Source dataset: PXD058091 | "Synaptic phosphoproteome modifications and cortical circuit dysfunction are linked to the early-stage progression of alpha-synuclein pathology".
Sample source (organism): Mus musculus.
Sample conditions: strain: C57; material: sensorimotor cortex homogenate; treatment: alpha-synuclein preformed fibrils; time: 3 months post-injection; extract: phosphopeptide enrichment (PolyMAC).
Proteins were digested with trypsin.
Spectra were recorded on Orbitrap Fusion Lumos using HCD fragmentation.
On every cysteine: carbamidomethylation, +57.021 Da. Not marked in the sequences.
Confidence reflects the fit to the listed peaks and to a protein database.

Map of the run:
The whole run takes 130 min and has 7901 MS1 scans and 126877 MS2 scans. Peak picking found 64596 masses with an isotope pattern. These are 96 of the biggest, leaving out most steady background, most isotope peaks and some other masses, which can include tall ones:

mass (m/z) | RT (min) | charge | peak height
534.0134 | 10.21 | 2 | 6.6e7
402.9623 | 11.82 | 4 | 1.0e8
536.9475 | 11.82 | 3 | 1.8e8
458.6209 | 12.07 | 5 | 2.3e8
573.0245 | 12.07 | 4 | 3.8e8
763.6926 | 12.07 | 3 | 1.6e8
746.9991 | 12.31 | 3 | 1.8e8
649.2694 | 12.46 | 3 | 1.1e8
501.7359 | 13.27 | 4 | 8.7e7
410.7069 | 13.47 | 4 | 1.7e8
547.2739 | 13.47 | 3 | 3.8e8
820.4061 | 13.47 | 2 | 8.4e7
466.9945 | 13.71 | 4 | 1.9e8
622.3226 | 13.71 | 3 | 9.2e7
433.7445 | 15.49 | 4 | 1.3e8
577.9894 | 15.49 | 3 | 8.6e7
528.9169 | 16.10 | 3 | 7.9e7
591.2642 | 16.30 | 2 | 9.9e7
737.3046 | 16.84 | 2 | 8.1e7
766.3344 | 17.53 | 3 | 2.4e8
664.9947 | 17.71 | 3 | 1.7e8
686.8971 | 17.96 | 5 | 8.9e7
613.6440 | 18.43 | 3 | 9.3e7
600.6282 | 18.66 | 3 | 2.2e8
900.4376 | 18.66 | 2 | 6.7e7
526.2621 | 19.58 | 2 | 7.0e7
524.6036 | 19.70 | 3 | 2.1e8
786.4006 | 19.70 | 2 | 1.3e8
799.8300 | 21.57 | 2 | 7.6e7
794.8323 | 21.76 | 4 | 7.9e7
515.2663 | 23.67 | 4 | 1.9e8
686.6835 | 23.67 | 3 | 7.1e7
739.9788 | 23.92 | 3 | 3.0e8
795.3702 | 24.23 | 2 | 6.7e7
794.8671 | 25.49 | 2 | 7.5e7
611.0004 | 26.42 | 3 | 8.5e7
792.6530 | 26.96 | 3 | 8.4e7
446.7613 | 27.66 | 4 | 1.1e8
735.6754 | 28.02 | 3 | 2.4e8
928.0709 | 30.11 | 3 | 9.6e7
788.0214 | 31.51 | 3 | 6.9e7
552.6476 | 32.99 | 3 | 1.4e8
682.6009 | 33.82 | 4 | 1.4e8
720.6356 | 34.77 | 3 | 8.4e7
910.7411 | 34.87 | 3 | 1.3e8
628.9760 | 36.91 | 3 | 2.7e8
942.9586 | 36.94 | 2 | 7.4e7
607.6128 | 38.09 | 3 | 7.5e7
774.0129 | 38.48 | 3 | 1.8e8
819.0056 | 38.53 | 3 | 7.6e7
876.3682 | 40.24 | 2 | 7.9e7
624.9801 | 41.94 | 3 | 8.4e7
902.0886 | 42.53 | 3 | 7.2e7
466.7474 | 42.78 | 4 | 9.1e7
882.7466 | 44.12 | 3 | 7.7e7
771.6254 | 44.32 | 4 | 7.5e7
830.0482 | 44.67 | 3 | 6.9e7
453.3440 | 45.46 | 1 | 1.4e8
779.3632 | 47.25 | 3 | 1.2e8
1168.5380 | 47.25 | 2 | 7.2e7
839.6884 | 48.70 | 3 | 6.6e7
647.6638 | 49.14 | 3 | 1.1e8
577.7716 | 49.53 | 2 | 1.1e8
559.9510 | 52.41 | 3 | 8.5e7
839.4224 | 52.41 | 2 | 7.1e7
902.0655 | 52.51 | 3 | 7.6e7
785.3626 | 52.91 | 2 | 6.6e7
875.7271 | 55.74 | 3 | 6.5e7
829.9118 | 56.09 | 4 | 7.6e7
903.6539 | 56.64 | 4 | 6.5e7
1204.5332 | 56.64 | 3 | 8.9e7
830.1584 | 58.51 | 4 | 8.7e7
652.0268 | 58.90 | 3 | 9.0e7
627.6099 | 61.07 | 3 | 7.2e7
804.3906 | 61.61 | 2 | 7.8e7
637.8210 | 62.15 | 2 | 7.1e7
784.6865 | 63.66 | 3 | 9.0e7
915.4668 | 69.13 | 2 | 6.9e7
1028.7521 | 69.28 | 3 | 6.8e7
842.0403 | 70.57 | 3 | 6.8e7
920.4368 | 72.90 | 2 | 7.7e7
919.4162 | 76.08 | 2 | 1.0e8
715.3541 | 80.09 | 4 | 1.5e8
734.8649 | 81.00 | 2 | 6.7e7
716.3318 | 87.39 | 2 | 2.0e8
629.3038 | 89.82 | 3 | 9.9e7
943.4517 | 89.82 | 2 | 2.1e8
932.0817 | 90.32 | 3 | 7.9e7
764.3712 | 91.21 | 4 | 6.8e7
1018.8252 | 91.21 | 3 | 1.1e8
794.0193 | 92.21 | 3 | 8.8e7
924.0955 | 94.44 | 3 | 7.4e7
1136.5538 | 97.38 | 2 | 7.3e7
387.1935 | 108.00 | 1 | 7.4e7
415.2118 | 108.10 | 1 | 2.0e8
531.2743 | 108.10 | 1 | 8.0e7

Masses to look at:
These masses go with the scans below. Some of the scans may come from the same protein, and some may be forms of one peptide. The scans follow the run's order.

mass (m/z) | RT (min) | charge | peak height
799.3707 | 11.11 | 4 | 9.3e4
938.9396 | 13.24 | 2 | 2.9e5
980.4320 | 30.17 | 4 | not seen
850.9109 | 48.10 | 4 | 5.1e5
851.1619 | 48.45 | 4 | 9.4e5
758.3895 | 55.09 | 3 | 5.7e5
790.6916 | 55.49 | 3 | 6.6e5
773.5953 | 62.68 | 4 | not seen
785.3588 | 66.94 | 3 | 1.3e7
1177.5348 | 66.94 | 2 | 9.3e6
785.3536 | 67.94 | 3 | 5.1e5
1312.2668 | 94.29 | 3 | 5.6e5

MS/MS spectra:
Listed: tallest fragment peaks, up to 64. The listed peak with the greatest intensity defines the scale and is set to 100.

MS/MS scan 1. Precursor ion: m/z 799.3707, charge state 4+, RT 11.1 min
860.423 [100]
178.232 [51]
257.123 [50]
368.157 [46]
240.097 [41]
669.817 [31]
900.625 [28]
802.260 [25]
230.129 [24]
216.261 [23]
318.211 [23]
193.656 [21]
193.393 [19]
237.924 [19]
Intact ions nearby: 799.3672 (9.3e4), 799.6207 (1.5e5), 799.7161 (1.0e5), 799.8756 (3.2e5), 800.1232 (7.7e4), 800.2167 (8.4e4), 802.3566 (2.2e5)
Peptide: (pyro)-QQQQQQQQQQSQQQSQQQQPQSSQGTR
Reliability: tentative, 60%
Runners-up: anything else (tentative, 40%)
From: Protein kinase C binding protein 1 (Zmynd8, Q80Y82), if the peptide is right
Peak annotations:
- 240.097: b2
- 368.157: b3
- 860.423: y8

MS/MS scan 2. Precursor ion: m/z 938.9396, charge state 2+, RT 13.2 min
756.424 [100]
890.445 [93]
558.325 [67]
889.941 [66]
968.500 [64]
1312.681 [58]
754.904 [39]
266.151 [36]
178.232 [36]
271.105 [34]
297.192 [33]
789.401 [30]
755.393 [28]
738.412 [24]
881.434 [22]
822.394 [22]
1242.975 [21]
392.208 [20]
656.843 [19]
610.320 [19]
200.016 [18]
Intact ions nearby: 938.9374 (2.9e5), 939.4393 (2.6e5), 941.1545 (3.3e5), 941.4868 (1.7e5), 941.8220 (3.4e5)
Peptide: SNS(ph)PVSEKPDPTPAKDK
Reliability: good, 85%
Runners-up: S(ph)NSPVSEKPDPTPAKDK (speculative, 5%)
From: Protein kinase C binding protein 1 (Zmynd8, Q80Y82)
Peak annotations, assuming the first:
- 271.105: b3-H3PO4
- 297.192: int. PAK
- 558.325: y5
- 610.320: int. PTPAKD
- 656.843: y12^2+
- 738.412: y7-H2O
- 754.904: y14^2+
- 756.424: y7
- 889.941: precursor-H3PO4^2+
- 890.445: precursor-H3PO4^2+ isotope
- 968.500: y9
- 1312.681: y12

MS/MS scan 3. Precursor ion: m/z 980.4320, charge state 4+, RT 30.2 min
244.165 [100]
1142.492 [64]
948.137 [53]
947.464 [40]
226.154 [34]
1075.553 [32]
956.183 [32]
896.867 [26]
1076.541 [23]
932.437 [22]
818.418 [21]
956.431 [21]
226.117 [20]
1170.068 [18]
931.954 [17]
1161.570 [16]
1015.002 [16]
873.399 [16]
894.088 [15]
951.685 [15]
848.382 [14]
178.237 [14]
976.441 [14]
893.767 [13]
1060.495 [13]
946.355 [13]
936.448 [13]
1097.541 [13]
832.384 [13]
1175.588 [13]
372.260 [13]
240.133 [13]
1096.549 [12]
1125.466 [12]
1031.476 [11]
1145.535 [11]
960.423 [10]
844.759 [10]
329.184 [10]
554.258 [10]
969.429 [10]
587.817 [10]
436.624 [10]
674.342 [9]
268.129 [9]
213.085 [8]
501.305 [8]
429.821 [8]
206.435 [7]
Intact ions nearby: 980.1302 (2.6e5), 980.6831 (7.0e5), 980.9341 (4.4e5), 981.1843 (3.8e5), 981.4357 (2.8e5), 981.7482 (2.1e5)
Peptide: no peptide assigned

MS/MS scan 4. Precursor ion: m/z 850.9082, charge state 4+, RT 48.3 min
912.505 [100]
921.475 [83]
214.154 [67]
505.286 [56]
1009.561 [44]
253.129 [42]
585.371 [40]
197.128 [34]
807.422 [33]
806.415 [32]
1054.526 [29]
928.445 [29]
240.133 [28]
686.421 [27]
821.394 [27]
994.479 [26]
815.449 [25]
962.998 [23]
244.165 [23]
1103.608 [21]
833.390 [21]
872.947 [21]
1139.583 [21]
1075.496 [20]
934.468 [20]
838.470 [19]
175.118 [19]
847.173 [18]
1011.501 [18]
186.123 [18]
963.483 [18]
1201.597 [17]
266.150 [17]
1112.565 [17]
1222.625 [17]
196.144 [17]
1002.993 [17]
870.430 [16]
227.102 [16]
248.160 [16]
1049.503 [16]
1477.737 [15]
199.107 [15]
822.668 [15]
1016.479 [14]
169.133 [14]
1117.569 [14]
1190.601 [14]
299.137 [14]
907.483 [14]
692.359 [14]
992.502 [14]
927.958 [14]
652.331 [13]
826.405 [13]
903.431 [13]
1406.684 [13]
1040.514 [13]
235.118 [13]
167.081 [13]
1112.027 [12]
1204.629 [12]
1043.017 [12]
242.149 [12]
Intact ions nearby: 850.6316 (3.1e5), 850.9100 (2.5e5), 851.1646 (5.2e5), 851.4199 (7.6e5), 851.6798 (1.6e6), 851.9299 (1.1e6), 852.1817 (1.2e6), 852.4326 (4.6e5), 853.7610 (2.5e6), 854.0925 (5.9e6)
Peptide: VPS(ph)PKQDAIGKPPPSSTSAGNQS(ph)PPETPVLTR
Reliability: fair, 70%
Runners-up: VPS(ph)PKQDAIGKPPPSSTS(ph)AGNQSPPETPVLTR (speculative, 5%); VPS(ph)PKQDAIGKPPPSS(ph)TSAGNQSPPETPVLTR (speculative, 5%); VPS(ph)PKQDAIGKPPPS(ph)STSAGNQSPPETPVLTR (speculative, 5%); anything else (speculative, 15%)
From: Protein kinase C binding protein 1 (Zmynd8, Q80Y82)
Peak annotations, assuming the first:
- 169.133: a2
- 175.118: y1
- 186.123: y3-H2O^2+
- 197.128: b2
- 242.149: int. AIG
- 266.150: b3-H3PO4
- 505.286: y9^2+
- 585.371: y5
- 686.421: y6
- 815.449: y7
- 826.405: precursor-H3PO4^4+
- 912.505: y8
- 927.958: b18^2+
- 963.483: b19^2+
- 994.479: y19-H2O^2+
- 1002.993: y20-H3PO4^2+
- 1009.561: y9
- 1016.479: b9
- 1103.608: b11-H3PO4
- 1201.597: b11
- 1406.684: y27^2+

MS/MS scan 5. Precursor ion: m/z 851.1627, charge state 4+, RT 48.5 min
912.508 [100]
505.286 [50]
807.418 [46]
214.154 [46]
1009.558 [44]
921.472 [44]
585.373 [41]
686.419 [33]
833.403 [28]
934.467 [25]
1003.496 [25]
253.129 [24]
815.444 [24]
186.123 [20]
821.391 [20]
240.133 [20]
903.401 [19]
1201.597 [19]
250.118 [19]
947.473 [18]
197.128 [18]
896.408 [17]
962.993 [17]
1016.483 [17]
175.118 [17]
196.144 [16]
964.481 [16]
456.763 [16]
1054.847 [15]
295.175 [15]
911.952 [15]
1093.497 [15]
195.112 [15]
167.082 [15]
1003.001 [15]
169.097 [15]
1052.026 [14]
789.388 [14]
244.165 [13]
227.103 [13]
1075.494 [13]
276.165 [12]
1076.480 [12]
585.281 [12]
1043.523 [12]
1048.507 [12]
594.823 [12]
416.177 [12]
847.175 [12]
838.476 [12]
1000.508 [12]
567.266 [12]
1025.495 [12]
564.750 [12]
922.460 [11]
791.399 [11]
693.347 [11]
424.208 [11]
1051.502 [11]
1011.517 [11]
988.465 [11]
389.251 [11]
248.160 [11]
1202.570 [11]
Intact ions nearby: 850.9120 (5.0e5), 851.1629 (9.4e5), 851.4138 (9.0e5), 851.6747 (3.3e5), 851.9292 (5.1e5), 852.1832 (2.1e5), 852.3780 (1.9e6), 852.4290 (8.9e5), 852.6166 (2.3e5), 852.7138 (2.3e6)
Peptide: VPS(ph)PKQDAIGKPPPSSTSAGNQS(ph)PPETPVLTR with an M+1 precursor
Reliability: tentative, 40%
Runners-up: VPS(ph)PKQDAIGKPPPSSTS(ph)AGNQSPPETPVLTR with an M+1 precursor (speculative, 15%); VPS(ph)PKQDAIGKPPPSS(ph)TSAGNQSPPETPVLTR with an M+1 precursor (speculative, 10%); VPS(ph)PKQDAIGKPPPS(ph)STSAGNQSPPETPVLTR with an M+1 precursor (speculative, 10%); anything else (speculative, 25%)
From: Protein kinase C binding protein 1 (Zmynd8, Q80Y82), if the peptide is right
Peak annotations, assuming the first:
- 175.118: y1
- 186.123: y3-H2O^2+
- 197.128: b2
- 276.165: y2
- 389.251: y3
- 456.763: y8^2+
- 505.286: y9^2+
- 585.373: y5
- 686.419: y6
- 833.403: y24^3+
- 903.401: b8
- 912.508: y8
- 1003.001: y20-H3PO4^2+
- 1003.496: y20-H3PO4^2+ isotope
- 1009.558: y9
- 1016.483: b9
- 1201.597: b11

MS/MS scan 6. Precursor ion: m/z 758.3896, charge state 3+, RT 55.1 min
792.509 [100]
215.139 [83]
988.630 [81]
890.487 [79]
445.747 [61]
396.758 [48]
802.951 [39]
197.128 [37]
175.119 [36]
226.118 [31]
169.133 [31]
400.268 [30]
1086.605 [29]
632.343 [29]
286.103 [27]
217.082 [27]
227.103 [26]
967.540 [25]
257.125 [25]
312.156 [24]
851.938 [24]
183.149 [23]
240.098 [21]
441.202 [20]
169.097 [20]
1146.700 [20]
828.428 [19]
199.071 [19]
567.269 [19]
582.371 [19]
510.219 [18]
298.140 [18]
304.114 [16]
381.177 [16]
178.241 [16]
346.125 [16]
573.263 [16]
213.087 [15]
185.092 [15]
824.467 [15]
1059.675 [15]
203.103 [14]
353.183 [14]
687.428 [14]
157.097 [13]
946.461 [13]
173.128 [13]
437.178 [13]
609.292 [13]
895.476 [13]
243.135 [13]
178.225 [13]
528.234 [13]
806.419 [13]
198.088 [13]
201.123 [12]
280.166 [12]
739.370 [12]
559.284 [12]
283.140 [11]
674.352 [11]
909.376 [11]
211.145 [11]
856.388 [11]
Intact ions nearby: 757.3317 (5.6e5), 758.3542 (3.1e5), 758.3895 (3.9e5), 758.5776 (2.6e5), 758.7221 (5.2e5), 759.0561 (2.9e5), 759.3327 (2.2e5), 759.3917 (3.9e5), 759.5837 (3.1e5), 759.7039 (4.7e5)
Peptide: ELSESVQQQSAPVPLIS(ph)PKR
Reliability: good, 90%
Runners-up: -
From: Protein kinase C binding protein 1 (Zmynd8, Q80Y82)
Peak annotations:
- 169.097: int. AP
- 169.133: int. PV-CO
- 173.128: int. LS-CO
- 175.119: y1
- 183.149: int. PL-CO
- 197.128: int. PV
- 199.071: int. SE-H2O
- 201.123: int. LS
- 211.145: int. PL
- 215.139: a2
- 217.082: int. SE
- 243.135: b2
- 257.125: int. QQ
- 286.103: int. SES-H2O
- 304.114: int. SES
- 312.156: b3-H2O
- 396.758: y7-H3PO4^2+
- 400.268: y3
- 441.202: b4-H2O
- 445.747: y7^2+
- 528.234: b5-H2O
- 567.269: y4
- 582.371: y5-H3PO4
- 792.509: y7-H3PO4
- 806.419: y14-NH3^2+
- 890.487: y7
- 988.630: y9-H3PO4
- 1059.675: y10-H3PO4
- 1086.605: y9
- 1146.700: y11-H3PO4

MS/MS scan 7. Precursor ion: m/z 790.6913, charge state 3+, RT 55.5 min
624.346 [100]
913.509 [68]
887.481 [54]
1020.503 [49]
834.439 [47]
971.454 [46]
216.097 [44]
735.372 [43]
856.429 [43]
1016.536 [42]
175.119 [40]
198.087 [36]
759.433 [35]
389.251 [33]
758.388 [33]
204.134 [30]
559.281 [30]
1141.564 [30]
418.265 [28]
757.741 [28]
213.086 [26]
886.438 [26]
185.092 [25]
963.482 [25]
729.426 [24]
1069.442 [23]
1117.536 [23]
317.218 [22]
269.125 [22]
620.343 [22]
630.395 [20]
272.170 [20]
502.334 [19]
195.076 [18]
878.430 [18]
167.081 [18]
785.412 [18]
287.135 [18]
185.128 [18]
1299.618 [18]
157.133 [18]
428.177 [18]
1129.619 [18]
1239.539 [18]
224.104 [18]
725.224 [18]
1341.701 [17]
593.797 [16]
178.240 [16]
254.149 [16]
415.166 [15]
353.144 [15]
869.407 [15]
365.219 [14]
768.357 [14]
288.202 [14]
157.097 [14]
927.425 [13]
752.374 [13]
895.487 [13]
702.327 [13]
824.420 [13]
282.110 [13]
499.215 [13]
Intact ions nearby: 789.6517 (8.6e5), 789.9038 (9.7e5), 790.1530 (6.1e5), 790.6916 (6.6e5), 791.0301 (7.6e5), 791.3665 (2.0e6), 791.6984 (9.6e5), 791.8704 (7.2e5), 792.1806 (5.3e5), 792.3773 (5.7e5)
Peptide: ETTGGAPTM(ox)S(ph)PDLEQEQLTIR
Reliability: good, 85%
Runners-up: ETTGGAPT(ph)M(ox)SPDLEQEQLTIR (speculative, 10%)
From: Reticulon-3 (Rtn3, Q9ES97)
Peak annotations, assuming the first:
- 175.119: y1
- 198.087: int. TGG-H2O
- 213.086: b2-H2O
- 216.097: int. TGG
- 287.135: int. TGGA
- 288.202: y2
- 389.251: y3
- 428.177: b5-H2O
- 499.215: b6-H2O
- 502.334: y4
- 630.395: y5
- 725.224: int. PTM(ox)S(ph)PD
- 759.433: y6
- 878.430: y15-H3PO4^2+
- 927.425: y15^2+
- 1016.536: y8
- 1129.619: y9
- 1341.701: y11

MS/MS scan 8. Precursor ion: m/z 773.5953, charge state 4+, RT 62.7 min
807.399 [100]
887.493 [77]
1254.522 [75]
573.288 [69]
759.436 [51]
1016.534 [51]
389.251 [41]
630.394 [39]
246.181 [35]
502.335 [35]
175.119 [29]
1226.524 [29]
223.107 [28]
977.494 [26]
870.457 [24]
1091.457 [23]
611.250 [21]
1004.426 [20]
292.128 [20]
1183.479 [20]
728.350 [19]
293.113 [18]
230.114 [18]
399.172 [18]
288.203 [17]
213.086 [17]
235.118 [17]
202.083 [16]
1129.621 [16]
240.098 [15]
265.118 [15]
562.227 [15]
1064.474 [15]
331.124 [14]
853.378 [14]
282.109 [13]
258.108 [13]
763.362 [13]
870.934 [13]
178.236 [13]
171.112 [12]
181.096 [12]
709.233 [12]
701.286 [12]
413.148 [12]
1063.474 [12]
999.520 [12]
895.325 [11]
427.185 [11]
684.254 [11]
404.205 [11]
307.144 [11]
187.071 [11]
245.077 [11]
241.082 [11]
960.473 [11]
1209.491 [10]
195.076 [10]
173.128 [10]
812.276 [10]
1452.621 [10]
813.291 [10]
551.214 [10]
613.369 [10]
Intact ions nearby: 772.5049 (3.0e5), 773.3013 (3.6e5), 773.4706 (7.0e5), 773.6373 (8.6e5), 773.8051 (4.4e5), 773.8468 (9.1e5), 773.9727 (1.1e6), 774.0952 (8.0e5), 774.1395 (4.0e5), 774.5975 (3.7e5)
Relative to scan 7, the neutral mass is about 721.30 Da heavier. The peaks in common include scan 7's y1, y2, y3, y4, y5, y6, y8 and y9.
Peptide: YSEDSRETTGGAPTMS(ph)PDLEQEQLTIR
Reliability: good, 85%
Runners-up: anything else (speculative, 15%)
From: Reticulon-3 (Rtn3, Q9ES97)
Peak annotations:
- 175.119: y1
- 223.107: a2
- 288.203: y2
- 389.251: y3
- 502.335: y4
- 613.369: y5-NH3
- 630.394: y5
- 759.436: y6
- 887.493: y7
- 1016.534: y8
- 1129.621: y9
- 1183.479: b11
- 1226.524: a12
- 1254.522: b12
- 1452.621: b14

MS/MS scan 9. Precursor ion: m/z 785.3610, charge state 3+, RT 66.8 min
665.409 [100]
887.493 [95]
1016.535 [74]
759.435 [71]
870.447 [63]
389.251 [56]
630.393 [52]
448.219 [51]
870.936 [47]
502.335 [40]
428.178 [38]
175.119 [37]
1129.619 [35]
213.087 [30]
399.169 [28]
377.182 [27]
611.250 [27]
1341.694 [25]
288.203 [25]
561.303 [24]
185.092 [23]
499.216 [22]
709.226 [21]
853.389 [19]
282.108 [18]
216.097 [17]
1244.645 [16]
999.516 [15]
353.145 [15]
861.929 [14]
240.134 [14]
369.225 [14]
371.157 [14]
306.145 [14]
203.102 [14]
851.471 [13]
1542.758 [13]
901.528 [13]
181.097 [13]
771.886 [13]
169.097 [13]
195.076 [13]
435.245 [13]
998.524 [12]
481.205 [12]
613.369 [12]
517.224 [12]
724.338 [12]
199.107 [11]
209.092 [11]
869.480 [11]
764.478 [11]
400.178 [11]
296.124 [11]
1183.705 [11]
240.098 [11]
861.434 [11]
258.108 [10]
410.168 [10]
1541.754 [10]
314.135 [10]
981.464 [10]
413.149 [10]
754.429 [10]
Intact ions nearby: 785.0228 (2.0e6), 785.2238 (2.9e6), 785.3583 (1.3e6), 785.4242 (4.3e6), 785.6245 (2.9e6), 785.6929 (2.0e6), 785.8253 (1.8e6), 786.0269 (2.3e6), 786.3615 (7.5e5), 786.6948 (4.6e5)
Compared with scan 7, the neutral mass is about 15.99 Da lighter. Recurring here: scan 7's y2, y3, y4, y5, y6, y8, y9 and y11.
Peptide: ETTGGAPTMS(ph)PDLEQEQLTIR
Reliability: good, 90%
Runners-up: ETTGGAPT(ph)MSPDLEQEQLTIR (speculative, 5%)
From: Reticulon-3 (Rtn3, Q9ES97)
Peak annotations, assuming the first:
- 169.097: int. AP
- 175.119: y1
- 181.097: int. PT-H2O
- 199.107: int. PT
- 203.102: a2
- 213.087: b2-H2O
- 216.097: int. TGG
- 240.098: int. EQ-H2O
- 258.108: int. EQ
- 288.203: y2
- 314.135: b3-H2O
- 371.157: b4-H2O
- 389.251: y3
- 428.178: b5-H2O
- 435.245: y7-H2O^2+
- 499.216: b6-H2O
- 502.335: y4
- 517.224: b6
- 613.369: y5-NH3
- 630.393: y5
- 709.226: int. PTMS(ph)PD
- 759.435: y6
- 869.480: y7-H2O
- 887.493: y7
- 998.524: y8-H2O
- 999.516: y8-NH3
- 1016.535: y8
- 1129.619: y9
- 1244.645: y10
- 1341.694: y11
- 1541.754: y13-H3PO4
- 1542.758: y13-H3PO4 isotope

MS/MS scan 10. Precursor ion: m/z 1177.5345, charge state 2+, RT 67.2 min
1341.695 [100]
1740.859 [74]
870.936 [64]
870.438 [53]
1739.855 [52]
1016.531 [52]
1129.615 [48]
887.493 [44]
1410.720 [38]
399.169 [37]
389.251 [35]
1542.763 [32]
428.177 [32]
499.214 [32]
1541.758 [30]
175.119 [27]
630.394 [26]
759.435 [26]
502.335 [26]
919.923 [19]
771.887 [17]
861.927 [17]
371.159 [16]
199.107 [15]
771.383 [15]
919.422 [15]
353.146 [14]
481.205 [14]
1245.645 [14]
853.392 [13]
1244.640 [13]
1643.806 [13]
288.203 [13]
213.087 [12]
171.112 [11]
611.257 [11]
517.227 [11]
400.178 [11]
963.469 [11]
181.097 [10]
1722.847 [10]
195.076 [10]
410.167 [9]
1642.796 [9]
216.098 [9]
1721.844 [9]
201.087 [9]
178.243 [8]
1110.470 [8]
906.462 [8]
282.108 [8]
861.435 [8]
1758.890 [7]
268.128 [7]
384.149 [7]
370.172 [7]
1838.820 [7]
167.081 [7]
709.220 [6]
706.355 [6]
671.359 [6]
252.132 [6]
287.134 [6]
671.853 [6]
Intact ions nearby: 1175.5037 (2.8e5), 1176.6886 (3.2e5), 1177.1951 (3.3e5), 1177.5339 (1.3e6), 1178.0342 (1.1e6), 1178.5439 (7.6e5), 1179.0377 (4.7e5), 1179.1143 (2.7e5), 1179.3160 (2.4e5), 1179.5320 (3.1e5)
The same neutral mass as scan 9, in a different charge state and at about the same time. Shared peaks include that scan's y4, y5, y6, y7, y8, y9, y10 and y11.
Peptide: ETTGGAPTMS(ph)PDLEQEQLTIR
Reliability: firm, 99%
Runners-up: -
From: Reticulon-3 (Rtn3, Q9ES97)
Peak annotations:
- 171.112: int. PT-CO
- 175.119: y1
- 181.097: int. PT-H2O
- 199.107: int. PT
- 213.087: b2-H2O
- 216.098: int. TGG
- 287.134: int. TGGA
- 288.203: y2
- 371.159: b4-H2O
- 389.251: y3
- 428.177: b5-H2O
- 499.214: b6-H2O
- 502.335: y4
- 517.227: b6
- 630.394: y5
- 671.359: y11^2+
- 759.435: y6
- 771.383: y13-H3PO4^2+
- 771.887: y13-H3PO4^2+ isotope
- 870.438: y15-H3PO4^2+
- 870.936: y15-H3PO4^2+ isotope
- 887.493: y7
- 919.422: y15^2+
- 919.923: y15^2+ isotope
- 1016.531: y8
- 1129.615: y9
- 1244.640: y10
- 1245.645: y10 isotope
- 1341.695: y11
- 1410.720: y12-H3PO4
- 1541.758: y13-H3PO4
- 1542.763: y13-H3PO4 isotope
- 1642.796: y14-H3PO4
- 1643.806: y14-H3PO4 isotope
- 1739.855: y15-H3PO4
- 1740.859: y15-H3PO4 isotope

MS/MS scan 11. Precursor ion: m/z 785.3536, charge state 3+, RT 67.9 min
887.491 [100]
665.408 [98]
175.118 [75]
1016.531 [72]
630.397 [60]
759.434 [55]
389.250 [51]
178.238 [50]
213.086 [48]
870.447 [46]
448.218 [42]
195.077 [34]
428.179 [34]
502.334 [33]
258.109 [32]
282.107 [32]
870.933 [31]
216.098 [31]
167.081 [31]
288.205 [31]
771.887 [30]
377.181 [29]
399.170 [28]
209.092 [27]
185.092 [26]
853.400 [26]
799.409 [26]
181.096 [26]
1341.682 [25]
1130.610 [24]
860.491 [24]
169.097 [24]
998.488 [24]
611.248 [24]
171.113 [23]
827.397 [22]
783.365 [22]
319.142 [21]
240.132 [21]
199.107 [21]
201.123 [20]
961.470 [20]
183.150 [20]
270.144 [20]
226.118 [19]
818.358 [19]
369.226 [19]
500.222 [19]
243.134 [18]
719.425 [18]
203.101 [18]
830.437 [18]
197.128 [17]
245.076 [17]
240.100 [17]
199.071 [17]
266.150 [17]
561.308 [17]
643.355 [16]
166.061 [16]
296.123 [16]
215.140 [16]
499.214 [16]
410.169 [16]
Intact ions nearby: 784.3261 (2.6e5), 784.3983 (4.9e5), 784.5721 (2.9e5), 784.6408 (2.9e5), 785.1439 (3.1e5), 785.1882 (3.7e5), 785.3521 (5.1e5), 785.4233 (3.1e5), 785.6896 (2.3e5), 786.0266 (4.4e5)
Same neutral mass as scan 10, at another charge. Shared peaks include scan 10's y2, y3, y4, y5, y6, y7, y8 and y11.
Peptide: ETTGGAPTMS(ph)PDLEQEQLTIR
Reliability: fair, 70%
Runners-up: ETTGGAPT(ph)MSPDLEQEQLTIR (speculative, 10%); ET(ph)TGGAPTMSPDLEQEQLTIR (speculative, 5%); anything else (speculative, 15%)
From: Reticulon-3 (Rtn3, Q9ES97)
Peak annotations, assuming the first:
- 175.118: y1
- 203.101: a2
- 213.086: b2-H2O
- 216.098: int. TGG
- 226.118: int. GAP
- 270.144: int. APT
- 288.205: y2
- 389.250: y3
- 428.179: b5-H2O
- 499.214: b6-H2O
- 502.334: y4
- 630.397: y5
- 759.434: y6
- 887.491: y7
- 1016.531: y8
- 1341.682: y11

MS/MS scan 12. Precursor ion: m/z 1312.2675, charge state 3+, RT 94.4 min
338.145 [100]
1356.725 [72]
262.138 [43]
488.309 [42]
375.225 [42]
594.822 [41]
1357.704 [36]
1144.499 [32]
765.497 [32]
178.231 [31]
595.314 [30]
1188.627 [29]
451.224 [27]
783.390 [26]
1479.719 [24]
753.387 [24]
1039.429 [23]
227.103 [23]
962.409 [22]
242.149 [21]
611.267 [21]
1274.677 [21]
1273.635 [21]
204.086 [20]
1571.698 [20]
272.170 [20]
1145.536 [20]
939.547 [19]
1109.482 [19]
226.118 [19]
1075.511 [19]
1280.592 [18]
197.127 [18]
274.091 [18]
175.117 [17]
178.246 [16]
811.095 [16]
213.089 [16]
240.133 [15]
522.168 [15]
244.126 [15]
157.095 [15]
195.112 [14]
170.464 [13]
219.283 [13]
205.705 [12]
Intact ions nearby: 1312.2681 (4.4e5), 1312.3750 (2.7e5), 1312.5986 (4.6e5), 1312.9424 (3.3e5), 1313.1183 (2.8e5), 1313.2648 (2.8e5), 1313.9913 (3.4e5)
Peptide: AEHICTYSLS(ph)PSELPVASVEKDSPES(ph)PFEVIIDK with an M+1 precursor
Reliability: speculative, 30%
Runners-up: AEHICTYSLS(ph)PSELPVASVEKDS(ph)PESPFEVIIDK with an M+1 precursor (speculative, 10%); AEHICTYSLSPSELPVASVEKDS(ph)PES(ph)PFEVIIDK with an M+1 precursor (speculative, 5%); anything else (tentative, 55%)
From: Reticulon-3 (Rtn3, Q9ES97), if the peptide is right
Peak annotations, assuming the first:
- 226.118: b4^2+
- 244.126: y2-H2O
- 262.138: y2
- 338.145: b3
- 375.225: y3
- 451.224: b4
- 488.309: y4
- 611.267: b5
- 962.409: b8
- 1144.499: b10-H3PO4

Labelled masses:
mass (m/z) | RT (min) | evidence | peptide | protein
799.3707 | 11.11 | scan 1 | (pyro)-QQQQQQQQQQSQQQSQQQQPQSSQGTR (uncertain) | Zmynd8, if the peptide is right
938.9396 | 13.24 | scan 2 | SNS(ph)PVSEKPDPTPAKDK (site uncertain) | Zmynd8
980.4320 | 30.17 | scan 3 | unassigned | -
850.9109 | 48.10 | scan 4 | VPS(ph)PKQDAIGKPPPSSTSAGNQS(ph)PPETPVLTR (site uncertain) | Zmynd8
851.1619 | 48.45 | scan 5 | VPS(ph)PKQDAIGKPPPSSTSAGNQS(ph)PPETPVLTR with an M+1 precursor (only a guess) | Zmynd8, if the peptide is right
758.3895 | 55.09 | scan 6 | ELSESVQQQSAPVPLIS(ph)PKR | Zmynd8
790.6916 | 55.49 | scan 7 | ETTGGAPTM(ox)S(ph)PDLEQEQLTIR (site uncertain) | Rtn3
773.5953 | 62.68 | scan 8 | YSEDSRETTGGAPTMS(ph)PDLEQEQLTIR | Rtn3
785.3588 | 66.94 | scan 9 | ETTGGAPTMS(ph)PDLEQEQLTIR (site uncertain) | Rtn3
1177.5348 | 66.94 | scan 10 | ETTGGAPTMS(ph)PDLEQEQLTIR | Rtn3
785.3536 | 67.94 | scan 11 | ETTGGAPTMS(ph)PDLEQEQLTIR (site uncertain) | Rtn3
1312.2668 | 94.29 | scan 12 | AEHICTYSLS(ph)PSELPVASVEKDSPES(ph)PFEVIIDK with an M+1 precursor (only a guess) | Rtn3, if the peptide is right

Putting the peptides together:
- Scans 2, 4 and 6: 3 peptides of Protein kinase C binding protein 1 (Zmynd8, Q80Y82). These scans cover residues 557-576, 676-692 and 761-792 of its 1255 residues. Scans 1 and 5 may belong here too.
- Scans 7, 8, 9, 10 and 11: 2 peptides of Reticulon-3 (Rtn3, Q9ES97). These scans cover residues 658-684 of its 964 residues. Scan 12 may belong here too.